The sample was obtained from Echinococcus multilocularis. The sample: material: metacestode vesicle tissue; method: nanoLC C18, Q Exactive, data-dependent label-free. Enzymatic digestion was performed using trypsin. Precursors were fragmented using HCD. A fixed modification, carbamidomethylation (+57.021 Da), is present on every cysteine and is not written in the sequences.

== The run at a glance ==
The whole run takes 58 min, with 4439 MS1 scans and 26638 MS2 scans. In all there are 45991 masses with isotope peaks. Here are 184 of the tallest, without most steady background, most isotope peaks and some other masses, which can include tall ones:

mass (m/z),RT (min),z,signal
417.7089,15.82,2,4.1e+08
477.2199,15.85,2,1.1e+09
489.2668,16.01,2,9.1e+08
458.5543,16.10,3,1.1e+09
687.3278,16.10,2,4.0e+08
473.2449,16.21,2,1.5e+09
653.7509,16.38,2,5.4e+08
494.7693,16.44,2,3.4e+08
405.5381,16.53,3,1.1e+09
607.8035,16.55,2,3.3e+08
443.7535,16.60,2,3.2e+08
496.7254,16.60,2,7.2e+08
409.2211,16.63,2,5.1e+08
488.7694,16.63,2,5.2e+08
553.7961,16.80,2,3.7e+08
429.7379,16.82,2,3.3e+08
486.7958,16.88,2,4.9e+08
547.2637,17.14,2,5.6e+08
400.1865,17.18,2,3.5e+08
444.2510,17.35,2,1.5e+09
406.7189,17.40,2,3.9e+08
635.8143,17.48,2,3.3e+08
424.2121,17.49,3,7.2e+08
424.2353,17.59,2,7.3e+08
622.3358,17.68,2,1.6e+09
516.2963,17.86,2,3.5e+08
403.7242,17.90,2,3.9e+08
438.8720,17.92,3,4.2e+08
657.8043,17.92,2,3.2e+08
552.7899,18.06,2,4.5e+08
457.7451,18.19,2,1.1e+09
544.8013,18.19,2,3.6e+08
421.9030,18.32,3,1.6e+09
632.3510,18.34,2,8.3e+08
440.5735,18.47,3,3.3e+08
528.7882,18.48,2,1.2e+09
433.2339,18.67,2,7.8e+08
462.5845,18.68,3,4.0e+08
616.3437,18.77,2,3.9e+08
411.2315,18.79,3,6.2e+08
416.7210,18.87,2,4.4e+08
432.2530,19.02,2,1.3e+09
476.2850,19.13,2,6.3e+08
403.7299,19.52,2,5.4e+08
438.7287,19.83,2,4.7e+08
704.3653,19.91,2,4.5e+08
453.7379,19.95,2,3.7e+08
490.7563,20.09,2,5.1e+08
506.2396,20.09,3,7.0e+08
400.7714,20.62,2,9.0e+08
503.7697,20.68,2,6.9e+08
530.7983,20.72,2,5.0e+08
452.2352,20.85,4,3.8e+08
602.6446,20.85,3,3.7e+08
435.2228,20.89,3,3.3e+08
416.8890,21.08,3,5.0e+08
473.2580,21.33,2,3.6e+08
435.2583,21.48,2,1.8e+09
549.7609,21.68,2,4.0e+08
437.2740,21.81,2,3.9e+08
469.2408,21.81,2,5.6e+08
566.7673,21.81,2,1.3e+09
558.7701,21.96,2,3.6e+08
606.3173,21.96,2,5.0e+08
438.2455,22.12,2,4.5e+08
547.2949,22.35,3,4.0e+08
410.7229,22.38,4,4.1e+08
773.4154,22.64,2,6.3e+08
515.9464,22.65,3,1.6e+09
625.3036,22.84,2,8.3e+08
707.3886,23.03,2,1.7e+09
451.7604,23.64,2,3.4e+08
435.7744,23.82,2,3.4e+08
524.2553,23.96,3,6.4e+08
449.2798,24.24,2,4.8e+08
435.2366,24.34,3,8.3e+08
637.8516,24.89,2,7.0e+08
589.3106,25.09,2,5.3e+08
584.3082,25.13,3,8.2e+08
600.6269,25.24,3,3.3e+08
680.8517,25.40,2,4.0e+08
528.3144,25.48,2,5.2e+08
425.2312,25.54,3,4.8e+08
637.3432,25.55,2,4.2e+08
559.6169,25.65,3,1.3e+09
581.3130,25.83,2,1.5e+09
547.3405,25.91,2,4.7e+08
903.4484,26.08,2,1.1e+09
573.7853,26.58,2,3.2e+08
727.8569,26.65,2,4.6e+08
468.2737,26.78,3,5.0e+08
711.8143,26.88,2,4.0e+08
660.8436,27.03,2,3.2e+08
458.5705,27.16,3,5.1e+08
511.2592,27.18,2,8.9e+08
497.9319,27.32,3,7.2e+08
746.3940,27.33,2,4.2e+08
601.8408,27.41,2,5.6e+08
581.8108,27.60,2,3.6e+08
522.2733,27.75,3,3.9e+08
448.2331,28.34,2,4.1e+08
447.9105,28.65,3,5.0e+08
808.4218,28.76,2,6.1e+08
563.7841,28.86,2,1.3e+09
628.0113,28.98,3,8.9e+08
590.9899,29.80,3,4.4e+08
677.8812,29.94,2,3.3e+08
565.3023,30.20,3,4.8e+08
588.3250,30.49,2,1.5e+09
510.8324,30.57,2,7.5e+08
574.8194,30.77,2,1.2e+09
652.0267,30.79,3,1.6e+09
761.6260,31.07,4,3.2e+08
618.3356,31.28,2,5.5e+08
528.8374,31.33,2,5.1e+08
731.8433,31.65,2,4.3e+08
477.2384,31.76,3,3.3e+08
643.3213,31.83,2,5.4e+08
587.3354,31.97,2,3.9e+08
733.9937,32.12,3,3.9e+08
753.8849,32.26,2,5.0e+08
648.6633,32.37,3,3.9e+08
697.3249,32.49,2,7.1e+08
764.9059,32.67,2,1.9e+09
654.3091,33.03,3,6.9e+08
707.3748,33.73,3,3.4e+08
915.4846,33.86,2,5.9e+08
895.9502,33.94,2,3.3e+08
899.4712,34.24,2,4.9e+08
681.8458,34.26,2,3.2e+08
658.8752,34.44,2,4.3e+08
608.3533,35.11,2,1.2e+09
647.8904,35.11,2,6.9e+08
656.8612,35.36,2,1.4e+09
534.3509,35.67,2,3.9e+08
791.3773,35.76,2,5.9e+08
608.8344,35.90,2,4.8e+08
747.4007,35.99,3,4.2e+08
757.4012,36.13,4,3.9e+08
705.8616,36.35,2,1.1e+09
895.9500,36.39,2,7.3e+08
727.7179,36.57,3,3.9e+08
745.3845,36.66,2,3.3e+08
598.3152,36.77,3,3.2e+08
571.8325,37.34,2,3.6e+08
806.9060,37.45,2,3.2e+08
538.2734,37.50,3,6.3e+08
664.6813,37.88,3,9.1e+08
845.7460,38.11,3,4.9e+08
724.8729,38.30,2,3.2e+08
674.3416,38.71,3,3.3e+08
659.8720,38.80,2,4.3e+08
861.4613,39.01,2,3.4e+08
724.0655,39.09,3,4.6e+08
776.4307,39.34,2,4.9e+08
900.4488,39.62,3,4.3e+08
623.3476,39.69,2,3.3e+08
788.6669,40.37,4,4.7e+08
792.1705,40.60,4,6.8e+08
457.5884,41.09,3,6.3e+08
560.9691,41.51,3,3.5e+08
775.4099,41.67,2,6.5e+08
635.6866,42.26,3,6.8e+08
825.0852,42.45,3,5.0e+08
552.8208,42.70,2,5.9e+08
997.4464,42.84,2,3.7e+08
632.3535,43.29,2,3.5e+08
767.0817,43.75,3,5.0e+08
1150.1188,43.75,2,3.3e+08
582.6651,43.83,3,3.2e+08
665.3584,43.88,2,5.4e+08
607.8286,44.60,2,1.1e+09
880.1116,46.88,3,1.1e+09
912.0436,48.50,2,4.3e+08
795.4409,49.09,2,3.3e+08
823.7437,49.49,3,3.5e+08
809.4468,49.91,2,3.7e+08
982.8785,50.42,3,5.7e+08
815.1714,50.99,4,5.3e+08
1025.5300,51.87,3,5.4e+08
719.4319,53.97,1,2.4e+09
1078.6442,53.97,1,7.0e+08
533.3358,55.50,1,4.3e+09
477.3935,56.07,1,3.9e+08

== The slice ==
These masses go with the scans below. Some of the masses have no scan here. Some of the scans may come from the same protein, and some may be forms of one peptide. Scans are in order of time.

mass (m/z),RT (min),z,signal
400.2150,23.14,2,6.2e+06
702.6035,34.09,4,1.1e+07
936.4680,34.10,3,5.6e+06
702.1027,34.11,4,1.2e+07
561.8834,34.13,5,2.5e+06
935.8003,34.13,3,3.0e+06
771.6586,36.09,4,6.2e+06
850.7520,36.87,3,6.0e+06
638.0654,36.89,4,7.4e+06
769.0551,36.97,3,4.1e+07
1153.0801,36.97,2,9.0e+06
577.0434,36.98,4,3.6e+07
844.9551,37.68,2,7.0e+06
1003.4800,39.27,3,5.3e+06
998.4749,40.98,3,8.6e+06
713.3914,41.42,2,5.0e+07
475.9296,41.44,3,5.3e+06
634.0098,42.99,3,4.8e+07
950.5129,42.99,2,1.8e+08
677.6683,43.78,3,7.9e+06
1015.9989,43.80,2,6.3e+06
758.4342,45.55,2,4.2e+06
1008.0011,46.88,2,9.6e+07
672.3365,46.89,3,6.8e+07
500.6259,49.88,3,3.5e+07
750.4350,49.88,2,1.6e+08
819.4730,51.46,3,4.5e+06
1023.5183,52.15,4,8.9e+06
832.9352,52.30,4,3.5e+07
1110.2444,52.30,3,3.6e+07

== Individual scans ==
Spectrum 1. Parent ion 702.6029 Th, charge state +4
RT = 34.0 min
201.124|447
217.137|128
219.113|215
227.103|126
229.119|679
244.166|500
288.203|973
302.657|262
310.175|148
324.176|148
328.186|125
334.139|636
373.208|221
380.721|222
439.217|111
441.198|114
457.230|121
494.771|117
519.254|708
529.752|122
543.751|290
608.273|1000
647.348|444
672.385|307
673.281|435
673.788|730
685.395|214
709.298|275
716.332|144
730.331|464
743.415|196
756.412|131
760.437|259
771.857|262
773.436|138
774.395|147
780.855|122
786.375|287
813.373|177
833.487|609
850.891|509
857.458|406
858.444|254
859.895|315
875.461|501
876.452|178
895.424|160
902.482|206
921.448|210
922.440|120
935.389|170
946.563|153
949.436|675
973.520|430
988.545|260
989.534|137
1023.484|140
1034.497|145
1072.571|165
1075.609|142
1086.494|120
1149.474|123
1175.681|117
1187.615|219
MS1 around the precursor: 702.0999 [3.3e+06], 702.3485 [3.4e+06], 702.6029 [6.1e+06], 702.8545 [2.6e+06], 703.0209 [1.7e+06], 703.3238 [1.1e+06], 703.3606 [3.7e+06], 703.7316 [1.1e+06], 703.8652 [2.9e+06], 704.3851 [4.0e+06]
Peptide candidates:
1. TREGNDLYHEMITTGVIDLKGNNSK picked at isotope +2 - firm, 99%
From: ATP synthase subunit beta (EmuJ_000752000, A0A068YCF1)
Marked peaks:
y5 519.254
y6 647.348
y6++ 324.176
y7 760.437
y7++ 380.721
y8 875.461
y9 988.545
y9++ 494.771
b6 673.281
b7 786.375
b8 949.436
b9 1086.494
b9++ 543.751
b10++ 608.273
b11++ 673.788
b12++ 730.331
b13++ 780.855
b15++ 859.895
b18++ 1023.484
y7-NH3 743.415
y8-H2O 857.458
y8-NH3 858.444
b13-H2O++ 771.857
b15-H2O++ 850.891
a8 921.448
int(DL-CO) 201.124
int(DL) 229.119
int(VID) 328.186
int(ITTG) 373.208

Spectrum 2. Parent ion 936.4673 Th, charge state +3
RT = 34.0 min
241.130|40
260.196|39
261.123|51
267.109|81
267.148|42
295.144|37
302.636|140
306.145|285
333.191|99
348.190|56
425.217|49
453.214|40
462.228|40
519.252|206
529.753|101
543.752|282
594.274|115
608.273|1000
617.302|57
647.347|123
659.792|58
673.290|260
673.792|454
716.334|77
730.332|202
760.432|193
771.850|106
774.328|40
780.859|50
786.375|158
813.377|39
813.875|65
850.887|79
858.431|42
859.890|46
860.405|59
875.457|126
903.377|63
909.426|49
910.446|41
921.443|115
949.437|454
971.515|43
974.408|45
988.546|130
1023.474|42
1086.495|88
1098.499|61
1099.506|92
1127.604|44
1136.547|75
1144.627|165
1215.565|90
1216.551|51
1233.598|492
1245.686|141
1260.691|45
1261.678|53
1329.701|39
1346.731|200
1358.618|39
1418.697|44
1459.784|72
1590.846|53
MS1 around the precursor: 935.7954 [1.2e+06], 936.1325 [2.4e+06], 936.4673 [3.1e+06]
Peptide candidates:
1. TREGNDLYHEMITTGVIDLKGNNSK picked at isotope +2 - firm, 99%
From: ATP synthase subunit beta (EmuJ_000752000, A0A068YCF1)
Marked peaks:
y3 348.190
y4 462.228
y5 519.252
y6 647.347
y7 760.432
y8 875.457
y9 988.546
y11 1144.627
y12 1245.686
y13 1346.731
y15 1590.846
b6 673.290
b7 786.375
b8 949.437
b9 1086.495
b9++ 543.752
b10++ 608.273
b11++ 673.792
b12++ 730.332
b13++ 780.859
b15++ 859.890
b16++ 909.426
b18++ 1023.474
y8-NH3 858.431
y9-NH3 971.515
y11-NH3 1127.604
y13-NH3 1329.701
b2-NH3 241.130
b13-H2O++ 771.850
b15-H2O++ 850.887
a8 921.443
int(HE) 267.109

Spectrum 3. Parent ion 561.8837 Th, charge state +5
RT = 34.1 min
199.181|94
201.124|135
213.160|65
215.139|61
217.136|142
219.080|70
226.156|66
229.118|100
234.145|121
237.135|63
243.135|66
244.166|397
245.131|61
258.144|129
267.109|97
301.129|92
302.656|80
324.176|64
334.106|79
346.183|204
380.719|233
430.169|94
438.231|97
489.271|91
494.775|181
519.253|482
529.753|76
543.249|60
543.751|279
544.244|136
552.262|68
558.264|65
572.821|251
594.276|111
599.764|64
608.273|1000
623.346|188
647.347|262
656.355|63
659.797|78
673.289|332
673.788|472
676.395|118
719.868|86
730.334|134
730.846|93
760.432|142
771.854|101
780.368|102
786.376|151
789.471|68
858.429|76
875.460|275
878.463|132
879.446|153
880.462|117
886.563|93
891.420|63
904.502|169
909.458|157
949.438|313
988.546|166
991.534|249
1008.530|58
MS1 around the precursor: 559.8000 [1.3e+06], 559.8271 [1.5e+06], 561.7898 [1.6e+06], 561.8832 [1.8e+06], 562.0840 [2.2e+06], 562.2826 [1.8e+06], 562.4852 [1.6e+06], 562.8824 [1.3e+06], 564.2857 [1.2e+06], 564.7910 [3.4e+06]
Peptide candidates:
1. TREGNDLYHEMITTGVIDLKGNNSK - firm, 99%
From: ATP synthase subunit beta (EmuJ_000752000, A0A068YCF1)
Marked peaks:
y2 234.145
y5 519.253
y6 647.347
y6++ 324.176
y7 760.432
y7++ 380.719
y8 875.460
y8++ 438.231
y9 988.546
y9++ 494.775
y11++ 572.821
y12++ 623.346
b5 558.264
b6 673.289
b7 786.376
b8 949.438
b9++ 543.751
b10++ 608.273
b11++ 673.788
b12++ 730.334
y8-NH3 858.429
b10-NH3++ 599.764
b13-H2O++ 771.854
int(DL-CO) 201.124
int(VI) 213.160
int(IT) 215.139
int(MI-CO) 217.136
int(DL) 229.118
int(MI) 245.131
int(TGV) 258.144
int(HE) 267.109
int(YH) 301.129
int(YHE) 430.169

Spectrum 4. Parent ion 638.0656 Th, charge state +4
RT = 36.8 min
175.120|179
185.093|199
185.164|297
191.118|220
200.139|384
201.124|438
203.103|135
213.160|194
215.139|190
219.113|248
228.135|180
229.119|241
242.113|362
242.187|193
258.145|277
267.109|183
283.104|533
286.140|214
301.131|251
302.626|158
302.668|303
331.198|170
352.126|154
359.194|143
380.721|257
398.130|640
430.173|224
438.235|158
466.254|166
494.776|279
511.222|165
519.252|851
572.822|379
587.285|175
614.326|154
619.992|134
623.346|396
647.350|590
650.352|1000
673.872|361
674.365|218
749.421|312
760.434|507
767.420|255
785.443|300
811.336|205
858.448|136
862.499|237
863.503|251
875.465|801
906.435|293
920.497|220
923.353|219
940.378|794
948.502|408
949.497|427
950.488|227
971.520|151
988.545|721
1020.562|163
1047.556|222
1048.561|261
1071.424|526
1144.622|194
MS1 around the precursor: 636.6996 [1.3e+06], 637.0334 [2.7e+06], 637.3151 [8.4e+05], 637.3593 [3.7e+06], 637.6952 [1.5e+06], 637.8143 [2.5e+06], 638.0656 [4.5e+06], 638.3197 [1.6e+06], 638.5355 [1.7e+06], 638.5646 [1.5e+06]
Peptide candidates:
1. EGNDLYHEMITTGVIDLKGNNSK picked at isotope +1 - good, 90%
From: ATP synthase subunit beta (EmuJ_000752000, A0A068YCF1)
Marked peaks:
y5 519.252
y6 647.350
y7 760.434
y7++ 380.721
y8 875.465
y8++ 438.235
y9 988.545
y9++ 494.776
y11++ 572.822
y12++ 623.346
y13++ 673.872
y9-NH3 971.520
b3-H2O 283.104
b4-H2O 398.130
b5-H2O 511.222
b7-H2O 811.336
b8-H2O 940.378
b9-H2O 1071.424
int(TT-H2O) 185.093
int(VI-CO) 185.164
int(DL-CO) 201.124
int(TT) 203.103
int(VI) 213.160
int(IT) 215.139
int(DL) 229.119
int(LK) 242.187
int(TGV) 258.145
int(HE) 267.109
int(YH) 301.131
int(TTGV) 359.194
int(YHE) 430.173

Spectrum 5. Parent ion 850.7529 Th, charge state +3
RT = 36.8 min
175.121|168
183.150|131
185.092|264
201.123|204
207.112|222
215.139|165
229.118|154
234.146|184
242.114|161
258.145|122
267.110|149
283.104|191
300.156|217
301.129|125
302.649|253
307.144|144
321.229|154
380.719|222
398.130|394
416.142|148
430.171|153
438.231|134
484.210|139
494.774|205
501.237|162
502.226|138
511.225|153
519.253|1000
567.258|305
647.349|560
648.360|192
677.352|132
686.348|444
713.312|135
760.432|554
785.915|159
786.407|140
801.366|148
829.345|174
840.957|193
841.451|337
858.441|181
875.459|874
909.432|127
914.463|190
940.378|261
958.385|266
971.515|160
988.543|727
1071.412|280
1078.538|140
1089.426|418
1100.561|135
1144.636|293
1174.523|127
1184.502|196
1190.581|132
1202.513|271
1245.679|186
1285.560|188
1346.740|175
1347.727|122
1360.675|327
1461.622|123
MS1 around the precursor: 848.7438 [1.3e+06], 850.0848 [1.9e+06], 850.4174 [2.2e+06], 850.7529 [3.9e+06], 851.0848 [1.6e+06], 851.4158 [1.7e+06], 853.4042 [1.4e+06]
Peptide candidates:
1. EGNDLYHEMITTGVIDLKGNNSK picked at isotope +2 - firm, 99%
From: ATP synthase subunit beta (EmuJ_000752000, A0A068YCF1)
Marked peaks:
y2 234.146
y5 519.253
y6 647.349
y7 760.432
y7++ 380.719
y8 875.459
y8++ 438.231
y9 988.543
y9++ 494.774
y11 1144.636
y12 1245.679
y13 1346.740
b4 416.142
b7 829.345
b8 958.385
b9 1089.426
b10 1202.513
b13 1461.622
y5-H2O 501.237
y5-NH3 502.226
y8-NH3 858.441
y9-NH3 971.515
b3-H2O 283.104
b4-H2O 398.130
b8-H2O 940.378
b9-H2O 1071.412
b10-H2O 1184.502
b11-H2O 1285.560
a10 1174.523
int(DL-CO) 201.123
int(IT) 215.139
int(DL) 229.118
int(TGV) 258.145
int(HE) 267.110
int(YH) 301.129
int(YHE) 430.171

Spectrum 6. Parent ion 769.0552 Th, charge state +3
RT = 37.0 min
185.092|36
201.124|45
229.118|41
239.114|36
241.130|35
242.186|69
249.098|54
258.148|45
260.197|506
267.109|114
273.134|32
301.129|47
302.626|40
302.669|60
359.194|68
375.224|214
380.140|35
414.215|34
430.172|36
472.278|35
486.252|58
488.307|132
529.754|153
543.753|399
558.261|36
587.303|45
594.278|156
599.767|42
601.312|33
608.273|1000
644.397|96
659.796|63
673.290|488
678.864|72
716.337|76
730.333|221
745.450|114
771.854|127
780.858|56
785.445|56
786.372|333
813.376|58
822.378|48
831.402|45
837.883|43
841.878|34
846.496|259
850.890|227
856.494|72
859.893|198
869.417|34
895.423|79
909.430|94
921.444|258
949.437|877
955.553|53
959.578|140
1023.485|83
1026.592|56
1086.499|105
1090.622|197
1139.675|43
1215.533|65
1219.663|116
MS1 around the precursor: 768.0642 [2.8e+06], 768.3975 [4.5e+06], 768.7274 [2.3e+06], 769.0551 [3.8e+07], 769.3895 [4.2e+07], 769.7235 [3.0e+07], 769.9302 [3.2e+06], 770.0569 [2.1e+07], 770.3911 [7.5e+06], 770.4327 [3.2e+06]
Against scan 3, the neutral mass is about 500.24 Da lighter. The peaks in common include scan 3's b5, b6, b7, b8, b9++, b10++ and b12++. Shifted by that mass: scan 3's y7 to 260.197 (y2 here), y8 to 375.224 (y3 here), y9 to 488.307 (y4 here).
Peptide candidates:
1. TREGNDLYHEMITTGVIDLK - firm, 99%
From: ATP synthase subunit beta (EmuJ_000752000, A0A068YCF1)
Marked peaks:
y2 260.197
y3 375.224
y4 488.307
y6 644.397
y7 745.450
y8 846.496
y9 959.578
y10 1090.622
y11 1219.663
y12++ 678.864
b5 558.261
b6 673.290
b7 786.372
b8 949.437
b9 1086.499
b9++ 543.753
b10 1215.533
b10++ 608.273
b12++ 730.333
b13++ 780.858
b15++ 859.893
b16++ 909.430
b18++ 1023.485
y2-H2O 242.186
b2-NH3 241.130
b13-H2O++ 771.854
b14-H2O++ 822.378
b15-H2O++ 850.890
a8 921.444
int(DL-CO) 201.124
int(DL) 229.118
int(HE-CO) 239.114
int(HE-H2O) 249.098
int(HE) 267.109
int(YH-CO) 273.134
int(YH) 301.129
int(TTGV) 359.194
int(LYH) 414.215
int(YHE) 430.172

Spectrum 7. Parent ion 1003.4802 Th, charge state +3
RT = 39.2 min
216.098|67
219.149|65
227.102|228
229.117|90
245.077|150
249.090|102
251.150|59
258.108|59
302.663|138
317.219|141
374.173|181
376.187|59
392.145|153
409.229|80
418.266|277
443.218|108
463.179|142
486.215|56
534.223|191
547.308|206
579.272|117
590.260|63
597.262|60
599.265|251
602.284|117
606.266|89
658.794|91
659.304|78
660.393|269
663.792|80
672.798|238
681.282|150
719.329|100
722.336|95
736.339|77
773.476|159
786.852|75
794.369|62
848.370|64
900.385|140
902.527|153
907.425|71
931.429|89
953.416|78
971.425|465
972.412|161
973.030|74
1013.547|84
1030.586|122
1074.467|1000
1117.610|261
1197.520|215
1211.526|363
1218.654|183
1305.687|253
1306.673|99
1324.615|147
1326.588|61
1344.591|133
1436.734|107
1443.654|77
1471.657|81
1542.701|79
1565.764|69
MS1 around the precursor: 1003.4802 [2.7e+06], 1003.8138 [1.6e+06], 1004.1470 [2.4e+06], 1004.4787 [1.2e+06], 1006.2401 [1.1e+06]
Peptide candidates:
1. M[+15.9949]TASIHQDAPEFVEMSTSQEILETGIK - firm, 99%
From: ATP synthase subunit beta (EmuJ_000752000, A0A068YCF1)
Marked peaks:
y3 317.219
y4 418.266
y5 547.308
y6 660.393
y7 773.476
y8 902.527
y9 1030.586
y10 1117.610
y11 1218.654
y12 1305.687
y13 1436.734
y14 1565.764
b2 249.090
b8 900.385
b9 971.425
b9++ 486.215
b11 1197.520
b11++ 599.265
b12 1344.591
b12++ 672.798
b13 1443.654
b13++ 722.336
b14++ 786.852
y9-NH3 1013.547
b9-CH4SO 907.425
b9-H2O 953.416
b11-H2O++ 590.260
b12-H2O 1326.588
b12-H2O++ 663.792
int(SQ) 216.098
int(PE) 227.102
int(VE) 229.117
int(IH) 251.150
int(QE) 258.108
int(PEF) 374.173
int(EFV) 376.187
int(PEFVE) 602.284
Probably mixed in: DEFAAFLHPEEFEHMR [z=2] - b2 245.077, b3 392.145, y3 443.218, b4 463.179, b5 534.223, y5 719.329, b7 794.369, y6 848.370, b8 931.429, y8 1074.467, y9 1211.526, y10 1324.615

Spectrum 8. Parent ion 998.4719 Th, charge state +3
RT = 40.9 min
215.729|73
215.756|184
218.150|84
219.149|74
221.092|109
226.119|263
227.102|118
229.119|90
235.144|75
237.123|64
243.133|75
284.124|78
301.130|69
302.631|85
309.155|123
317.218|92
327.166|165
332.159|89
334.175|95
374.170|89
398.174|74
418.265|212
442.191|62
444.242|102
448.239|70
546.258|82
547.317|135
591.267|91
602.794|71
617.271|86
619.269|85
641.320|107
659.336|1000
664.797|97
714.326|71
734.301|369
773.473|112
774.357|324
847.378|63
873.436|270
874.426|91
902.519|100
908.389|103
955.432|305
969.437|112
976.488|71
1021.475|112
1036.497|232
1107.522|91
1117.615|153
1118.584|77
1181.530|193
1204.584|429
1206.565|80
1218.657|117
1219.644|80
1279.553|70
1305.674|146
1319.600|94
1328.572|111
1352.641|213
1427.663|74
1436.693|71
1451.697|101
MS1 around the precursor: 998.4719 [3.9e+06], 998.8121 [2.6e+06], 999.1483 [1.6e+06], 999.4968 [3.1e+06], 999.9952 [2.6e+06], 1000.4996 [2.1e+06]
Peptide candidates:
1. MTASIHQDAPEFVEMSTSQEILETGIK picked at isotope +1 - good, 85%
From: ATP synthase subunit beta (EmuJ_000752000, A0A068YCF1)
Marked peaks:
y3 317.218
y4 418.265
y5 547.317
y7 773.473
y8 902.519
y10 1117.615
y11 1218.657
y12 1305.674
b6 641.320
b9 955.432
b11 1181.530
b11++ 591.267
b12 1328.572
b12++ 664.797
b13 1427.663
b13++ 714.326
b23-NH3++ 1279.553
int(DAP) 284.124
int(PEF) 374.170

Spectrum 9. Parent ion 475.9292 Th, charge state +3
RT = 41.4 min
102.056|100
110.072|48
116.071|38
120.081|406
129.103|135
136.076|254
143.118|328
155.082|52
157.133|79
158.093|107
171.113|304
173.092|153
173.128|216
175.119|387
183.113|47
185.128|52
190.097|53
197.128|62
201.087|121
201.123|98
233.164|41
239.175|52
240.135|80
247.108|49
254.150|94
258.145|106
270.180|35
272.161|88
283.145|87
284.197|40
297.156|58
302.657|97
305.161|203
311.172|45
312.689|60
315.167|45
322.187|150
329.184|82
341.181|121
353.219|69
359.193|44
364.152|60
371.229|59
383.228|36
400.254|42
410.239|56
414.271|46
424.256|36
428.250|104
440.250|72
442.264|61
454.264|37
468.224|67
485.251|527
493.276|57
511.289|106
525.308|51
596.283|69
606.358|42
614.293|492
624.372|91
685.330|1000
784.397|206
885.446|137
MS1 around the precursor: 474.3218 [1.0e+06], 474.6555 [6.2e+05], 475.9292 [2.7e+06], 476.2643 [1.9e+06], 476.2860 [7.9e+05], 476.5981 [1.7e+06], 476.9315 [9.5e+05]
Peptide candidates:
1. VALSGLTVAEYFR - firm, 99%
From: ATP synthase subunit beta (EmuJ_000752000, A0A068YCF1)
Marked peaks:
y1 175.119
y2 322.187
y3 485.251
y4 614.293
y5 685.330
y6 784.397
y7 885.446
b2 171.113
b3 284.197
b4 371.229
b5 428.250
y1-NH3 158.093
y2-NH3 305.161
y3-NH3 468.224
y4-H2O 596.283
b4-H2O 353.219
b5-H2O 410.239
b7-H2O 624.372
a2 143.118
a5 400.254
int(AL-CO) 157.133
int(AE-CO) 173.092
int(LS-CO) 173.128
int(LS-H2O) 183.113
int(AL) 185.128
int(AE) 201.087
int(LS) 201.123
int(LSG-H2O) 240.135
int(ALS-H2O) 254.150
int(LSG) 258.145
int(ALS) 272.161
int(ALSG) 329.184
int(SGLT) 359.193
int(AEY) 364.152
imm E 102.056
imm F 120.081
imm Y 136.076

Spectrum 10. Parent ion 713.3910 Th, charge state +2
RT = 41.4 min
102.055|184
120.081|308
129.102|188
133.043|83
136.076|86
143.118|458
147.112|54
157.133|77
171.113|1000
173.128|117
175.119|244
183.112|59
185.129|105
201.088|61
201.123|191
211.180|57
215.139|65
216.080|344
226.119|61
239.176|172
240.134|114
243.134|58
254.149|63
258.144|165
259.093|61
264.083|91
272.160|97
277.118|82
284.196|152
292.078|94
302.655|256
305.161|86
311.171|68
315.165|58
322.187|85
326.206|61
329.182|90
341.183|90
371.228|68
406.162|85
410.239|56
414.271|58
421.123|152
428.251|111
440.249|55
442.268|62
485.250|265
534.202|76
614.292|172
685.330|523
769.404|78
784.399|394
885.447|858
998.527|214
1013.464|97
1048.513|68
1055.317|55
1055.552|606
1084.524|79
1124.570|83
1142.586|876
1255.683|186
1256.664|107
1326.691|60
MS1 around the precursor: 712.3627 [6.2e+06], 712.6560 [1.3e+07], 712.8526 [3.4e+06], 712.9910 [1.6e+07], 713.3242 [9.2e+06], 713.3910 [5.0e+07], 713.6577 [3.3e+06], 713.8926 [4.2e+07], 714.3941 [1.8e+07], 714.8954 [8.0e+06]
Same neutral mass as scan 9, in a different charge state and at about the same time. The peaks in common include scan 9's b5, y1, y2, y3, y4, y5, y6 and y7.
Peptide candidates:
1. VALSGLTVAEYFR - firm, 99%
From: ATP synthase subunit beta (EmuJ_000752000, A0A068YCF1)
Marked peaks:
y1 175.119
y2 322.187
y3 485.250
y4 614.292
y5 685.330
y6 784.399
y7 885.447
y8 998.527
y9 1055.552
y10 1142.586
b2 171.113
b3 284.196
b4 371.228
b5 428.251
y2-NH3 305.161
y10-H2O 1124.570
b5-H2O 410.239
a2 143.118
int(AL-CO) 157.133
int(LS-CO) 173.128
int(LS-H2O) 183.112
int(AL) 185.129
int(AE) 201.088
int(LS) 201.123
int(LT) 215.139
int(LSG-H2O) 240.134
int(ALS-H2O) 254.149
int(LSG) 258.144
int(ALS) 272.160
int(ALSG) 329.182
imm E 102.055
imm F 120.081
imm Y 136.076

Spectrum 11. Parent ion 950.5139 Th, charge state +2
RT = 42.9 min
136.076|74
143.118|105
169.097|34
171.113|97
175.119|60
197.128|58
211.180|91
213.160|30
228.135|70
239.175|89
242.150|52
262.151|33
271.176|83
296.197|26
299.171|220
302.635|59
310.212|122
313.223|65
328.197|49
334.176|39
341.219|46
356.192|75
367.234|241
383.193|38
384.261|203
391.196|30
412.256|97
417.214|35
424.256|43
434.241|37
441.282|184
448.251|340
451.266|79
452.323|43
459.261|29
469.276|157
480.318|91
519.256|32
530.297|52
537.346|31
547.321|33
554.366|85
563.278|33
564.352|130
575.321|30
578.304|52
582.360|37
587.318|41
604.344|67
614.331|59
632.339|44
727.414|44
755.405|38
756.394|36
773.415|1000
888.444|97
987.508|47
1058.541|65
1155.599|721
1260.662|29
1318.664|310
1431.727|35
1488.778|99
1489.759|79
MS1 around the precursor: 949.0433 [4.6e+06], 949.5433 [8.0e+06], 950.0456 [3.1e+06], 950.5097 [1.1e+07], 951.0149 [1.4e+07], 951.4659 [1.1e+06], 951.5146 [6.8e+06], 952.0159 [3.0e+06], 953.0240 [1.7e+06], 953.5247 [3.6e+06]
Peptide candidates:
1. GIAGLGIYPAVDPLDSVSR - firm, 99%
From: ATP synthase subunit beta (EmuJ_000752000, A0A068YCF1)
Marked peaks:
y1 175.119
y2 262.151
y4 448.251
y5 563.278
y7 773.415
y8 888.444
y9 987.508
y10 1058.541
y11 1155.599
y11++ 578.304
y12 1318.664
y14 1488.778
b2 171.113
b3 242.150
b4 299.171
b5 412.256
b6 469.276
b7 582.360
y7-H2O 755.405
y7-NH3 756.394
b6-H2O 451.266
b7-H2O 564.352
b8-H2O 727.414
a2 143.118
a4 271.176
a5 384.261
a6 441.282
a7 554.366
int(PA) 169.097
int(GLG) 228.135
int(GIY) 334.176
int(GLGI) 341.219
int(PAVD) 383.193
imm Y 136.076

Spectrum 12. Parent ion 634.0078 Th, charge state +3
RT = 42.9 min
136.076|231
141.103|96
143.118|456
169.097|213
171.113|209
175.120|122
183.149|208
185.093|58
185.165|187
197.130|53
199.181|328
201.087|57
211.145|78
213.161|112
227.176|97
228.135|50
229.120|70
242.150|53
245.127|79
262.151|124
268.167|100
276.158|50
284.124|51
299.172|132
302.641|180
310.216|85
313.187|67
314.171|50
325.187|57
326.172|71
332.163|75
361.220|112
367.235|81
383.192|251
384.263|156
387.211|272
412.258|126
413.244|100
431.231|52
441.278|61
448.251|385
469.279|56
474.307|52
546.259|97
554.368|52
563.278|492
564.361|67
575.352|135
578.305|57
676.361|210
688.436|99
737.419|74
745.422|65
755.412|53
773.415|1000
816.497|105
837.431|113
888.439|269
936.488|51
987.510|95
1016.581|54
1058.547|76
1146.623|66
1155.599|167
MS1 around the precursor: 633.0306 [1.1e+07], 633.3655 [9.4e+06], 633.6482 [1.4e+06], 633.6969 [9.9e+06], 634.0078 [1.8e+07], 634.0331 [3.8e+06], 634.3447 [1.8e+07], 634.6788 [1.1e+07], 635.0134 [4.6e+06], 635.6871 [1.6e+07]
Same neutral mass as scan 11, in a different charge state and at about the same time. The peaks in common include scan 11's y4, y5, y7, y8, y9, y10, y11 and y11++.
Peptide candidates:
1. GIAGLGIYPAVDPLDSVSR - good, 90%
From: ATP synthase subunit beta (EmuJ_000752000, A0A068YCF1)
Marked peaks:
y1 175.120
y2 262.151
y3 361.220
y4 448.251
y5 563.278
y6 676.361
y7 773.415
y7++ 387.211
y8 888.439
y9 987.510
y10 1058.547
y11 1155.599
y11++ 578.305
b2 171.113
b3 242.150
b4 299.172
b5 412.258
b6 469.279
b8 745.422
y2-NH3 245.127
a2 143.118
a5 384.263
a6 441.278
int(PA-CO) 141.103
int(PA) 169.097
int(PL-CO) 183.149
int(PL) 211.145
int(GLG) 228.135
int(LD) 229.120
int(PAV) 268.167
int(DPL) 326.172
int(YPA) 332.163
int(PAVD) 383.192
int(GIYP) 431.231
imm Y 136.076

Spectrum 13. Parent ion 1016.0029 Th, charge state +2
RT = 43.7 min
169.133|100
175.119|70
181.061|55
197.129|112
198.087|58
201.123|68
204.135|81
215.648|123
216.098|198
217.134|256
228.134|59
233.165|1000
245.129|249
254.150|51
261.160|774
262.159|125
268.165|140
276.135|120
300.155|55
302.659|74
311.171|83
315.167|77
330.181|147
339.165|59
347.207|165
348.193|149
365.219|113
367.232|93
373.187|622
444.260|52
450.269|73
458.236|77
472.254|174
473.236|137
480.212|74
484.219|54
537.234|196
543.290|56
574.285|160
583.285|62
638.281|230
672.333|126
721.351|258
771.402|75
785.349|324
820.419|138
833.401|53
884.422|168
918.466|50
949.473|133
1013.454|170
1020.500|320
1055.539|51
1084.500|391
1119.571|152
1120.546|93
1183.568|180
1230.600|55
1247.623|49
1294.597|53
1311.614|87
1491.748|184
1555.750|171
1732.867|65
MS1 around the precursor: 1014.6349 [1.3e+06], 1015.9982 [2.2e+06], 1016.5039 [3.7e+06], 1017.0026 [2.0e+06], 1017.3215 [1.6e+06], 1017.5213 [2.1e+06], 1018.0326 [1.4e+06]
Peptide candidates:
1. FLSQPFQVAEVFTGM[+15.9949]EGK - firm, 99%
From: ATP synthase subunit beta (EmuJ_000752000, A0A068YCF1)
Marked peaks:
y2 204.135
y4 480.212
y5 537.234
y6 638.281
y7 785.349
y8 884.422
y9 1013.454
y10 1084.500
y11 1183.568
y12 1311.614
y14 1555.750
b2 261.160
b3 348.193
y3-H2O 315.167
y5-CH4SO 473.236
y6-CH4SO 574.285
y7-CH4SO 721.351
y8-CH4SO 820.419
y10-CH4SO 1020.500
y11-CH4SO 1119.571
y11-H2O++ 583.285
y12-CH4SO 1247.623
y12-NH3 1294.597
y14-CH4SO 1491.748
y15-H2O++ 833.401
b3-H2O 330.181
b4-H2O 458.236
a2 233.165
int(SQ-H2O) 198.087
int(LS) 201.123
int(SQ) 216.098
int(PF-CO) 217.134
int(QV) 228.134
int(PF) 245.129
int(FQ) 276.135
int(VAE) 300.155
int(QPF) 373.187
int(PFQV) 472.254
int(PFQVA) 543.290
int(PFQVAE) 672.333

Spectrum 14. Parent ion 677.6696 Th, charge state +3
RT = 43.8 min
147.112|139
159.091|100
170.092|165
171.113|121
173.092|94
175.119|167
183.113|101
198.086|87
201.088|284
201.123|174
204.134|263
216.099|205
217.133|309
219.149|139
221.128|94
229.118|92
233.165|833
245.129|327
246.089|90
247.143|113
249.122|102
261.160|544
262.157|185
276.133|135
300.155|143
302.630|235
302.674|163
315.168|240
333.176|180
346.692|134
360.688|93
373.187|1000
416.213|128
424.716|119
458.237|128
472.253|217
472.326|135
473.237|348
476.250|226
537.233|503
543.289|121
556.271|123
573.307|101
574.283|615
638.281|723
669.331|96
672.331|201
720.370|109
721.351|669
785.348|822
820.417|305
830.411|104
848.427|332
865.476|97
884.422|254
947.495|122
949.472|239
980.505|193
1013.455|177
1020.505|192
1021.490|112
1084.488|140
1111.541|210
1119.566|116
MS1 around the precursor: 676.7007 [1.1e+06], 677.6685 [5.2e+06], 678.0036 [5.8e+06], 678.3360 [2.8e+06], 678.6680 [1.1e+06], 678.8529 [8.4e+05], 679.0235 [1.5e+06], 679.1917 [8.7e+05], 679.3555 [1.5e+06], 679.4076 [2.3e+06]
The same neutral mass as scan 13, at another charge and at about the same time. Recurring here: scan 13's b2, y2, y5, y6, y7, y8, y9 and y10.
Peptide candidates:
1. FLSQPFQVAEVFTGM[+15.9949]EGK - firm, 99%
From: ATP synthase subunit beta (EmuJ_000752000, A0A068YCF1)
Marked peaks:
y1 147.112
y2 204.134
y3 333.176
y5 537.233
y6 638.281
y7 785.348
y8 884.422
y9 1013.455
y10 1084.488
b2 261.160
b4 476.250
b5 573.307
b6 720.370
b7 848.427
b8 947.495
y3-H2O 315.168
y4-CH4SO 416.213
y5-CH4SO 473.237
y6-CH4SO 574.283
y7-CH4SO 721.351
y8-CH4SO 820.417
y10-CH4SO 1020.505
y11-CH4SO 1119.566
b4-H2O 458.237
b5-NH3 556.271
b7-H2O 830.411
a2 233.165
int(VA) 171.113
int(AE-CO) 173.092
int(LS-H2O) 183.113
int(SQ-H2O) 198.086
int(AE) 201.088
int(LS) 201.123
int(SQ) 216.099
int(PF-CO) 217.133
int(VF-CO) 219.149
int(FT-CO) 221.128
int(EV) 229.118
int(PF) 245.129
int(VF) 247.143
int(FT) 249.122
int(FQ) 276.133
int(VAE) 300.155
int(QPF) 373.187
int(PFQV) 472.253
int(PFQVA) 543.289
int(PFQVAE) 672.331

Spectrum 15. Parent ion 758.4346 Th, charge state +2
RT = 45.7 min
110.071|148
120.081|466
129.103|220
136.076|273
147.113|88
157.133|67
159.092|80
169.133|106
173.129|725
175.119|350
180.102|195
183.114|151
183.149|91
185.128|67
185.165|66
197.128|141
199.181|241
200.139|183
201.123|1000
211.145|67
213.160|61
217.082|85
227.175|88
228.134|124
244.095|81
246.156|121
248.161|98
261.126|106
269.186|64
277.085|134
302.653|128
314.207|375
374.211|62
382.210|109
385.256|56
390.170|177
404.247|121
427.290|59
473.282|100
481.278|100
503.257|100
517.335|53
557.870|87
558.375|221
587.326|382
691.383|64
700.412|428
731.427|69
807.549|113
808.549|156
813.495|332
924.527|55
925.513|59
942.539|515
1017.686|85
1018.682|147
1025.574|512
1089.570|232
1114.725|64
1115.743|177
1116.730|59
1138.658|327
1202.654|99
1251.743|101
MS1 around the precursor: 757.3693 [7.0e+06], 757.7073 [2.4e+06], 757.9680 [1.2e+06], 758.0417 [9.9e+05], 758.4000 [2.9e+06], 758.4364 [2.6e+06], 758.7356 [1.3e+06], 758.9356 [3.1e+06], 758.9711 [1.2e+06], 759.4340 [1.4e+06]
Peptide candidates:
1. TVIIM[+15.9949]ELINNIAR - firm, 99%
From: ATP synthase subunit beta (EmuJ_000752000, A0A068YCF1)
Marked peaks:
y1 175.119
y2 246.156
y4 473.282
y5 587.326
y6 700.412
y7 813.495
y8 942.539
y9 1089.570
y10 1202.654
b2 201.123
b3 314.207
b4 427.290
y8-H2O 924.527
y8-NH3 925.513
y10-CH4SO 1138.658
y11-CH4SO 1251.743
b2-H2O 183.114
b9-H2O 1025.574
a2 173.129
int(IA-CO) 157.133
int(IA) 185.128
int(VI-CO) 185.165
int(II-CO) 199.181
int(IN-CO) 200.139
int(VI) 213.160
int(II) 227.175
int(IN) 228.134
int(IM[+15.9949]) 261.126
int(M[+15.9949]E) 277.085
int(IIM[+15.9949]) 374.211
int(IM[+15.9949]E) 390.170
int(IIM[+15.9949]E) 503.257

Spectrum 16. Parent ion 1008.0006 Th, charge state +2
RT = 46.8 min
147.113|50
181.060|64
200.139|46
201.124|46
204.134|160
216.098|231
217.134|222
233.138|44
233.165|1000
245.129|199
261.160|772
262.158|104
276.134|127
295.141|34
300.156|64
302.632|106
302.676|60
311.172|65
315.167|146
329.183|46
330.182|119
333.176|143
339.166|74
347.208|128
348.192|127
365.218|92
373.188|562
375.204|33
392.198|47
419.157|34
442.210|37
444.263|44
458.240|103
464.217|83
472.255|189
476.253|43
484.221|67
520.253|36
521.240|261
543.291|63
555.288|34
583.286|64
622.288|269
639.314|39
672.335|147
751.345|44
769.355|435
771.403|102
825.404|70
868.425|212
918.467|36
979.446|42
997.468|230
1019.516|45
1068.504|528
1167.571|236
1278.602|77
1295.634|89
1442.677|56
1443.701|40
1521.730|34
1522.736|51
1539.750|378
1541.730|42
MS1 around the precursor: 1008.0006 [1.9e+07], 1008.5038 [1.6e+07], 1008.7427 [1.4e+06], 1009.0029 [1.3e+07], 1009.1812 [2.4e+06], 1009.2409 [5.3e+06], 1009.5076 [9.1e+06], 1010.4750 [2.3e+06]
Compared with scan 14, the neutral mass is about 16.00 Da lighter. Shared peaks include scan 14's b2, b4, y1, y2 and y3. Shifted by that mass: that scan's y5 to 521.240, y6 to 622.288, y7 to 769.355, y8 to 868.425, y9 to 997.468.
Peptide candidates:
1. FLSQPFQVAEVFTGMEGK - firm, 99%
From: ATP synthase subunit beta (EmuJ_000752000, A0A068YCF1)
Marked peaks:
y1 147.113
y2 204.134
y3 333.176
y4 464.217
y5 521.240
y6 622.288
y7 769.355
y8 868.425
y9 997.468
y10 1068.504
y11 1167.571
y12 1295.634
y14 1539.750
b2 261.160
b3 348.192
b4 476.253
y3-H2O 315.167
y7-H2O 751.345
y9-H2O 979.446
y12-NH3 1278.602
y12-H2O++ 639.314
y14-H2O 1521.730
y14-NH3 1522.736
y15-H2O++ 825.404
b3-H2O 330.182
b4-H2O 458.240
b5-H2O 555.288
a2 233.165
int(LS) 201.124
int(SQ) 216.098
int(PF-CO) 217.134
int(PF) 245.129
int(FQ) 276.134
int(VAE) 300.156
int(LSQ-H2O) 311.172
int(LSQ) 329.183
int(QPF) 373.188
int(FQV) 375.204
int(TGME) 419.157
int(PFQV) 472.255
int(PFQVA) 543.291
int(PFQVAE) 672.335

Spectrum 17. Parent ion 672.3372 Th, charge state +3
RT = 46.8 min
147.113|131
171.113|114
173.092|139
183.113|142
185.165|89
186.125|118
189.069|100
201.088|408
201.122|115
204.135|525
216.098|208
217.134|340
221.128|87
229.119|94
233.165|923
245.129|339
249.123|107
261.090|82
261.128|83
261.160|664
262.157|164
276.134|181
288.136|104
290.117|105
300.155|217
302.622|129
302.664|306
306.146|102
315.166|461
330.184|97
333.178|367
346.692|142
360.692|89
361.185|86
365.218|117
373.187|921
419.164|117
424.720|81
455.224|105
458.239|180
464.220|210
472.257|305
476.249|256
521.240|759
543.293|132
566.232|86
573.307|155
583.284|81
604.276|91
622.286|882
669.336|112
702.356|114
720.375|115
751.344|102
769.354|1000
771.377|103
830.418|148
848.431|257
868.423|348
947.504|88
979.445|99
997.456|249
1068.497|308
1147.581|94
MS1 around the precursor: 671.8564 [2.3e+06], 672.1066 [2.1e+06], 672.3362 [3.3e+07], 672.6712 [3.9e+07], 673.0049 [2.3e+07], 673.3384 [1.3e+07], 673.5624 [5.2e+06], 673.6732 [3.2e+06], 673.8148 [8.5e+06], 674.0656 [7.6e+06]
The same neutral mass as scan 16, in a different charge state and at about the same time. The peaks in common include scan 16's y3, y4, y5, y6, y7, y8, y9 and y10.
Peptide candidates:
1. FLSQPFQVAEVFTGMEGK - firm, 99%
From: ATP synthase subunit beta (EmuJ_000752000, A0A068YCF1)
Marked peaks:
y1 147.113
y2 204.135
y3 333.178
y4 464.220
y5 521.240
y5++ 261.128
y6 622.286
y7 769.354
y8 868.423
y9 997.456
y10 1068.497
b2 261.160
b4 476.249
b5 573.307
b6 720.375
b7 848.431
b8 947.504
b10 1147.581
y2-H2O 186.125
y3-H2O 315.166
y6-H2O 604.276
y7-H2O 751.344
y9-H2O 979.445
b3-H2O 330.184
b4-H2O 458.239
b6-H2O 702.356
b7-H2O 830.418
a2 233.165
int(VA) 171.113
int(AE-CO) 173.092
int(LS-H2O) 183.113
int(GM) 189.069
int(AE) 201.088
int(LS) 201.122
int(SQ) 216.098
int(PF-CO) 217.134
int(FT-CO) 221.128
int(EV) 229.119
int(PF) 245.129
int(FT) 249.123
int(ME) 261.090
int(FQ) 276.134
int(FTG-H2O) 288.136
int(TGM) 290.117
int(VAE) 300.155
int(FTG) 306.146
int(QPF) 373.187
int(TGME) 419.164
int(PFQV) 472.257
int(PFQVA) 543.293

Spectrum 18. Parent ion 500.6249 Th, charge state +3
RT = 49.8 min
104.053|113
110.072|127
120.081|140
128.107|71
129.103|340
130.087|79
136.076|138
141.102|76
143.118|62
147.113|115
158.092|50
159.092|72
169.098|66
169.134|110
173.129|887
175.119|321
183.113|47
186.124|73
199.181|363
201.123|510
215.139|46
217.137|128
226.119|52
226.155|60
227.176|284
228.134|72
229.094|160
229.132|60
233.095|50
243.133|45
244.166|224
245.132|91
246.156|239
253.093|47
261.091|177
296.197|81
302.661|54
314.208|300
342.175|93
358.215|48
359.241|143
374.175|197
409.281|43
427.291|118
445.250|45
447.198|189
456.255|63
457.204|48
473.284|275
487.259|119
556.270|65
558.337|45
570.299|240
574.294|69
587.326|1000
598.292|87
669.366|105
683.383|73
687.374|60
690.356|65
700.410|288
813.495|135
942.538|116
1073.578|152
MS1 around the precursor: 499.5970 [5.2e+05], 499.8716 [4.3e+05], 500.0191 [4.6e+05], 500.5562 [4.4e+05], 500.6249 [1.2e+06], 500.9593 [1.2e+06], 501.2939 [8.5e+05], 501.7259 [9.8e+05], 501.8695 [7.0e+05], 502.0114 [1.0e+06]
Against scan 15, the neutral mass is about 16.00 Da lighter. Recurring here: that scan's b4, y1, y2, y4, y5, y6, y7 and y8. Moved by the same mass: scan 15's y9 to 1073.578.
Peptide candidates:
1. TVIIMELINNIAR - firm, 99%
From: ATP synthase subunit beta (EmuJ_000752000, A0A068YCF1)
Marked peaks:
y1 175.119
y2 246.156
y3 359.241
y4 473.284
y5 587.326
y6 700.410
y7 813.495
y8 942.538
y9 1073.578
b2 201.123
b3 314.208
b4 427.291
b5 558.337
b6 687.374
y1-NH3 158.092
y2-NH3 229.132
y4-NH3 456.255
y5-NH3 570.299
y6-NH3 683.383
b2-H2O 183.113
b3-H2O 296.197
b4-H2O 409.281
b6-H2O 669.366
a2 173.129
int(II-CO) 199.181
int(EL-CO) 215.139
int(IM-CO) 217.137
int(II) 227.176
int(IN) 228.134
int(NN) 229.094
int(ME-CO) 233.095
int(EL) 243.133
int(IM) 245.132
int(ME) 261.091
int(INN) 342.175
int(IIM) 358.215
int(IME) 374.175
int(IIME) 487.259
imm M 104.053

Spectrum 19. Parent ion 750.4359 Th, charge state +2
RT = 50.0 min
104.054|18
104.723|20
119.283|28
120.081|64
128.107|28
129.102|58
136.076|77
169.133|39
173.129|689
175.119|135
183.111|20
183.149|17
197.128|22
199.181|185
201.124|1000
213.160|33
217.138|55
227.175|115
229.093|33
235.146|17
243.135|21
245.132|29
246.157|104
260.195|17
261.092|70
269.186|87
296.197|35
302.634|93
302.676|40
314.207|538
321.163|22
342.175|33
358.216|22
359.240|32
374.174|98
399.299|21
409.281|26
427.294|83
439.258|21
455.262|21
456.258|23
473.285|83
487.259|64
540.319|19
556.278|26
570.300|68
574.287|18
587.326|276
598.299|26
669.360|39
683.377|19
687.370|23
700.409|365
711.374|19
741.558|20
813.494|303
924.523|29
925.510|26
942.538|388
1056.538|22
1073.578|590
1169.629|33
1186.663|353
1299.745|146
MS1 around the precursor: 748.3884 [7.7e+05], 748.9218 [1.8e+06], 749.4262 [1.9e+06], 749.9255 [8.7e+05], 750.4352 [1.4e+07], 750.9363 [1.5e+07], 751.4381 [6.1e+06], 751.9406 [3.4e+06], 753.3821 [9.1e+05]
Same neutral mass as scan 18, at another charge and at about the same time. The peaks in common include that scan's y2, y3, y4, y5, y6, y7, y8 and y9.
Peptide candidates:
1. TVIIMELINNIAR - firm, 99%
From: ATP synthase subunit beta (EmuJ_000752000, A0A068YCF1)
Marked peaks:
y1 175.119
y2 246.157
y3 359.240
y4 473.285
y5 587.326
y6 700.409
y7 813.494
y8 942.538
y9 1073.578
y10 1186.663
y11 1299.745
b2 201.124
b3 314.207
b4 427.294
b6 687.370
y4-NH3 456.258
y5-NH3 570.300
y6-NH3 683.377
y8-H2O 924.523
y8-NH3 925.510
y10-NH3 1169.629
b2-H2O 183.111
b3-H2O 296.197
b4-H2O 409.281
b5-H2O 540.319
b6-H2O 669.360
a2 173.129
a4 399.299
int(II-CO) 199.181
int(VI) 213.160
int(IM-CO) 217.138
int(II) 227.175
int(NN) 229.093
int(EL) 243.135
int(IM) 245.132
int(ME) 261.092
int(INN) 342.175
int(IIM) 358.216
int(IME) 374.174
int(LINN) 455.262
int(IIME) 487.259
imm M 104.054

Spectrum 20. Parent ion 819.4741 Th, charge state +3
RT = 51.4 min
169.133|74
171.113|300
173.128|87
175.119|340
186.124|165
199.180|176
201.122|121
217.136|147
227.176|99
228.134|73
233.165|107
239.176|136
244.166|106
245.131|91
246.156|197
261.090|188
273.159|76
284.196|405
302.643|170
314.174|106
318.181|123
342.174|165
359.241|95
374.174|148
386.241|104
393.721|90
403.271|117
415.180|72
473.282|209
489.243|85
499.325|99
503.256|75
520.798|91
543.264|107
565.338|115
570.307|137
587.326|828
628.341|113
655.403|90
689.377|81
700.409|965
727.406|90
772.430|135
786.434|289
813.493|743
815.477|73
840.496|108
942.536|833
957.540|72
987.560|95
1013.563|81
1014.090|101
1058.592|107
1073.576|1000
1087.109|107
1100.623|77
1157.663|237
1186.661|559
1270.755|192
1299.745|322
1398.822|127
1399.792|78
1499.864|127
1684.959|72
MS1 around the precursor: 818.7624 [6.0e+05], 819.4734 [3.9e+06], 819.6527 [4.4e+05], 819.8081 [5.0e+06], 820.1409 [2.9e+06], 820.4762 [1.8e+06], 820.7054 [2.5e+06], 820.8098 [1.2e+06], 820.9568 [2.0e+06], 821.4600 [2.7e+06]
Compared with scan 19, the neutral mass is about 956.54 Da heavier. Shared peaks include scan 19's y4, y5, y6, y7, y8, y9, y10 and y11. Moved by the same mass: scan 19's b2 to 1157.663 (b13 here), b3 to 1270.755 (b14 here).
Peptide candidates:
1. IGLFGGAGVGKTVIIMELINNIAR - firm, 99%
From: ATP synthase subunit beta (EmuJ_000752000, A0A068YCF1)
Marked peaks:
y1 175.119
y2 246.156
y3 359.241
y4 473.282
y5 587.326
y6 700.409
y7 813.493
y8 942.536
y9 1073.576
y10 1186.661
y11 1299.745
y12 1398.822
y13 1499.864
y21++ 1087.109
b2 171.113
b3 284.196
b9 772.430
b12 1058.592
b13 1157.663
b14 1270.755
b12-H2O++ 520.798
int(TV-CO) 173.128
int(GK) 186.124
int(II-CO) 199.180
int(TV) 201.122
int(IM-CO) 217.136
int(II) 227.176
int(IN) 228.134
int(IM) 245.131
int(ME) 261.090
int(GLF) 318.181
int(INN) 342.174
int(IME) 374.174
int(VGKT) 386.241

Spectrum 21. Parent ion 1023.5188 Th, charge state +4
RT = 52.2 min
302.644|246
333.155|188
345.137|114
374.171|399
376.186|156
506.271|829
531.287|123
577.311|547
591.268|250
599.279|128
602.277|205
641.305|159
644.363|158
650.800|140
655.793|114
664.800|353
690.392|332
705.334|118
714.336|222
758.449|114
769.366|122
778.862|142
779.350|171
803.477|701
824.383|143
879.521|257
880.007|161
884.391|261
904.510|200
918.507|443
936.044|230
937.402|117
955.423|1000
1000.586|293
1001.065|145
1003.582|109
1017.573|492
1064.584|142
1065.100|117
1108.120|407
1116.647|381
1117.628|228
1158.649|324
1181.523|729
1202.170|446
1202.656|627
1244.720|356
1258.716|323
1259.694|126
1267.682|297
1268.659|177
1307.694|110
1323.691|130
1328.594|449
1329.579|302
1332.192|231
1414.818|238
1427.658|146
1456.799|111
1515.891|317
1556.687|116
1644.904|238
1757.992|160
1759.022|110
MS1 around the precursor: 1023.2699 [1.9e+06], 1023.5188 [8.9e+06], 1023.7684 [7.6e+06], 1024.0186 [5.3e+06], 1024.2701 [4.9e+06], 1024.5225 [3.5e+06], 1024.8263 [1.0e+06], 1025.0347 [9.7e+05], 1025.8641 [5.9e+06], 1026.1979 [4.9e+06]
Peptide candidates:
1. MTASIHQDAPEFVEMSTSQEILETGIKVVDLLAPYAR picked at isotope +1 - firm, 99%
From: ATP synthase subunit beta (EmuJ_000752000, A0A068YCF1)
Marked peaks:
y4 506.271
y5 577.311
y6 690.392
y7 803.477
y8 918.507
y9 1017.573
y10 1116.647
y11 1244.720
y13 1414.818
y14 1515.891
y14++ 758.449
y15 1644.904
y16 1757.992
y16++ 879.521
y17++ 936.044
y18++ 1000.586
y20++ 1108.120
y21++ 1158.649
y22++ 1202.170
y23++ 1267.682
y24++ 1332.192
b6 641.305
b7 769.366
b8 884.391
b9 955.423
b11 1181.523
b11++ 591.268
b12 1328.594
b12++ 664.800
b13 1427.658
b13++ 714.336
b14 1556.687
b14++ 778.862
y24-NH3++ 1323.691
b7-H2O++ 376.186
b12-H2O++ 655.793
b13-H2O++ 705.334
int(SQE) 345.137
int(PEF) 374.171

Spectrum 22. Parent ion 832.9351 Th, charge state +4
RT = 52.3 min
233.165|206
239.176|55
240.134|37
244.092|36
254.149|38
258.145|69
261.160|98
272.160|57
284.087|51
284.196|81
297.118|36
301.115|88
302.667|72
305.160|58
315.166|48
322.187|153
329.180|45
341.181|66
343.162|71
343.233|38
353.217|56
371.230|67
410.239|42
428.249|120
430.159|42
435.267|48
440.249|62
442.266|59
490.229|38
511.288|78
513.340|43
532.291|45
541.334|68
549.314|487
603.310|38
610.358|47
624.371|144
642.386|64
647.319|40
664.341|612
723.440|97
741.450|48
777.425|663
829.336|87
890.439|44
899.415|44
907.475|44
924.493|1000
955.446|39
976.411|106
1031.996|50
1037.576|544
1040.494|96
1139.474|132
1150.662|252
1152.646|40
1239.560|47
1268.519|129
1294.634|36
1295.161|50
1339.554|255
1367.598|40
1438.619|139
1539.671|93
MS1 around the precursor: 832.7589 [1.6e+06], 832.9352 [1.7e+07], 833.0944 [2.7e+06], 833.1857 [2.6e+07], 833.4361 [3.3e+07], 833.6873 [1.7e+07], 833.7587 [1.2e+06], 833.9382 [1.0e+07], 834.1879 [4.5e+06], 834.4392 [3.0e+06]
Against scan 10, this peptide measures about 1902.94 Da heavier. Recurring here: scan 10's b3, b4, b5 and y2.
Peptide candidates:
1. VALSGLTVAEYFRDQEGQDVLLFIDNIFR - firm, 99%
From: ATP synthase subunit beta (EmuJ_000752000, A0A068YCF1)
Marked peaks:
y2 322.187
y3 435.267
y4 549.314
y5 664.341
y6 777.425
y7 924.493
y8 1037.576
y9 1150.662
y21++ 1294.634
b3 284.196
b4 371.230
b5 428.249
b6 541.334
b7 642.386
b8 741.450
b19++ 1040.494
y2-NH3 305.160
y4-NH3 532.291
y5-NH3 647.319
y7-NH3 907.475
b4-H2O 353.217
b5-H2O 410.239
b7-H2O 624.371
b8-H2O 723.440
b19-NH3++ 1031.996
a4 343.233
a6 513.340
int(LF-CO) 233.165
int(LSG-H2O) 240.134
int(DQ) 244.092
int(ALS-H2O) 254.149
int(LSG) 258.145
int(LF) 261.160
int(ALS) 272.160
int(GQD) 301.115
int(ALSG) 329.180
int(QDV) 343.162
int(DQEG) 430.159
int(FIDN) 490.229

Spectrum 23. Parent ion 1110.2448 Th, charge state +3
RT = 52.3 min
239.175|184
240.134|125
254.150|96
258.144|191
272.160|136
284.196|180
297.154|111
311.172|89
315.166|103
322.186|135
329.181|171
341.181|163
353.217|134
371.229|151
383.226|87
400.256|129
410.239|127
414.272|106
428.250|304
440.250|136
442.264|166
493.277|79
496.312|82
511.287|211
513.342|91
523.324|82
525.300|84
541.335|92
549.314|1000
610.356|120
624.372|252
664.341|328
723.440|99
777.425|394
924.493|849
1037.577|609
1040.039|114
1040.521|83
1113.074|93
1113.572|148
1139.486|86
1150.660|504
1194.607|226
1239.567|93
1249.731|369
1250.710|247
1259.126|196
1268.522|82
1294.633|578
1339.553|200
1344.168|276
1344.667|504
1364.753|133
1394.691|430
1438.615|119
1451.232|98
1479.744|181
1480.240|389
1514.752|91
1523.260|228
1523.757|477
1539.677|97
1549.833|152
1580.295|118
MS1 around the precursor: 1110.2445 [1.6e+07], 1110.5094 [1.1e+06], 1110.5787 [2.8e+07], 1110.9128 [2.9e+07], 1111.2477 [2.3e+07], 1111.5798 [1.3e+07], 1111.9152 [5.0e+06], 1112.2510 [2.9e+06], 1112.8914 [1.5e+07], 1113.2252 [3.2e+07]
The same neutral mass as scan 22, at another charge and at about the same time. Shared peaks include that scan's y2, y4, y5, y6, y7, y8, y9 and y21++.
Peptide candidates:
1. VALSGLTVAEYFRDQEGQDVLLFIDNIFR - firm, 99%
From: ATP synthase subunit beta (EmuJ_000752000, A0A068YCF1)
Marked peaks:
y2 322.186
y4 549.314
y5 664.341
y6 777.425
y7 924.493
y8 1037.577
y9 1150.660
y10 1249.731
y11 1364.753
y13 1549.833
y18++ 1113.074
y19++ 1194.607
y20++ 1259.126
y21++ 1294.633
y22++ 1344.168
y23++ 1394.691
y24++ 1451.232
y25++ 1479.744
y26++ 1523.260
b3 284.196
b4 371.229
b5 428.250
b6 541.335
y26-NH3++ 1514.752
b4-H2O 353.217
b5-H2O 410.239
b6-H2O 523.324
b7-H2O 624.372
b8-H2O 723.440
a5 400.256
a6 513.342
int(LSG-H2O) 240.134
int(ALS-H2O) 254.150
int(LSG) 258.144
int(ALS) 272.160
int(ALSG) 329.181
y18++ M+1 1113.572
y22++ M+1 1344.667
y25++ M+1 1480.240
y26++ M+1 1523.757

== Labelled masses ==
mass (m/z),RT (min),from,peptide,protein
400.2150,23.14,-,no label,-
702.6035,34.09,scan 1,TREGNDLYHEMITTGVIDLKGNNSK picked at isotope +2,ATP synthase subunit beta (A0A068YCF1)
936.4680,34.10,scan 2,TREGNDLYHEMITTGVIDLKGNNSK picked at isotope +2,ATP synthase subunit beta (A0A068YCF1)
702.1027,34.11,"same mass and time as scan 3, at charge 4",TREGNDLYHEMITTGVIDLKGNNSK,ATP synthase subunit beta (A0A068YCF1)
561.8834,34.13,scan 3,TREGNDLYHEMITTGVIDLKGNNSK,ATP synthase subunit beta (A0A068YCF1)
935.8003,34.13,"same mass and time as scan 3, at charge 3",TREGNDLYHEMITTGVIDLKGNNSK,ATP synthase subunit beta (A0A068YCF1)
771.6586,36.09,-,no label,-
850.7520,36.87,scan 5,EGNDLYHEMITTGVIDLKGNNSK picked at isotope +2,ATP synthase subunit beta (A0A068YCF1)
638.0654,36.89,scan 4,EGNDLYHEMITTGVIDLKGNNSK picked at isotope +1,ATP synthase subunit beta (A0A068YCF1)
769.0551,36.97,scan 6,TREGNDLYHEMITTGVIDLK,ATP synthase subunit beta (A0A068YCF1)
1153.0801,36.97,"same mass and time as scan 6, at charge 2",TREGNDLYHEMITTGVIDLK,ATP synthase subunit beta (A0A068YCF1)
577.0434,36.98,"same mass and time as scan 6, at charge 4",TREGNDLYHEMITTGVIDLK,ATP synthase subunit beta (A0A068YCF1)
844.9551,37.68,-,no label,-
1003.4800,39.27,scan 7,M[+15.9949]TASIHQDAPEFVEMSTSQEILETGIK,ATP synthase subunit beta (A0A068YCF1)
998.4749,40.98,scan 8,MTASIHQDAPEFVEMSTSQEILETGIK picked at isotope +1,ATP synthase subunit beta (A0A068YCF1)
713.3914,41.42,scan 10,VALSGLTVAEYFR,ATP synthase subunit beta (A0A068YCF1)
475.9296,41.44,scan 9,VALSGLTVAEYFR,ATP synthase subunit beta (A0A068YCF1)
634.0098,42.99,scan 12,GIAGLGIYPAVDPLDSVSR,ATP synthase subunit beta (A0A068YCF1)
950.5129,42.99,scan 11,GIAGLGIYPAVDPLDSVSR,ATP synthase subunit beta (A0A068YCF1)
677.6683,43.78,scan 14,FLSQPFQVAEVFTGM[+15.9949]EGK,ATP synthase subunit beta (A0A068YCF1)
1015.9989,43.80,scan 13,FLSQPFQVAEVFTGM[+15.9949]EGK,ATP synthase subunit beta (A0A068YCF1)
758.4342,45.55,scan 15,TVIIM[+15.9949]ELINNIAR,ATP synthase subunit beta (A0A068YCF1)
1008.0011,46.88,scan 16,FLSQPFQVAEVFTGMEGK,ATP synthase subunit beta (A0A068YCF1)
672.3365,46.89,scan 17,FLSQPFQVAEVFTGMEGK,ATP synthase subunit beta (A0A068YCF1)
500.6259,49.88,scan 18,TVIIMELINNIAR,ATP synthase subunit beta (A0A068YCF1)
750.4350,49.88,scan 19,TVIIMELINNIAR,ATP synthase subunit beta (A0A068YCF1)
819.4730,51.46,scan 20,IGLFGGAGVGKTVIIMELINNIAR,ATP synthase subunit beta (A0A068YCF1)
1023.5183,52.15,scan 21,MTASIHQDAPEFVEMSTSQEILETGIKVVDLLAPYAR picked at isotope +1,ATP synthase subunit beta (A0A068YCF1)
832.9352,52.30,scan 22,VALSGLTVAEYFRDQEGQDVLLFIDNIFR,ATP synthase subunit beta (A0A068YCF1)
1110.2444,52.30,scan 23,VALSGLTVAEYFRDQEGQDVLLFIDNIFR,ATP synthase subunit beta (A0A068YCF1)

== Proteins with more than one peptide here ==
- Scans 1, 2, 3, 4, 5, 6, 7, 8, 9, 10, 11, 12, 13, 14, 15, 16, 17, 18, 19, 20, 21, 22 and 23: 11 peptides of ATP synthase subunit beta (EmuJ_000752000, A0A068YCF1). These scans cover residues 154-190, 194-217, 232-256, 274-302, 380-398 and 459-476 of its 524 residues.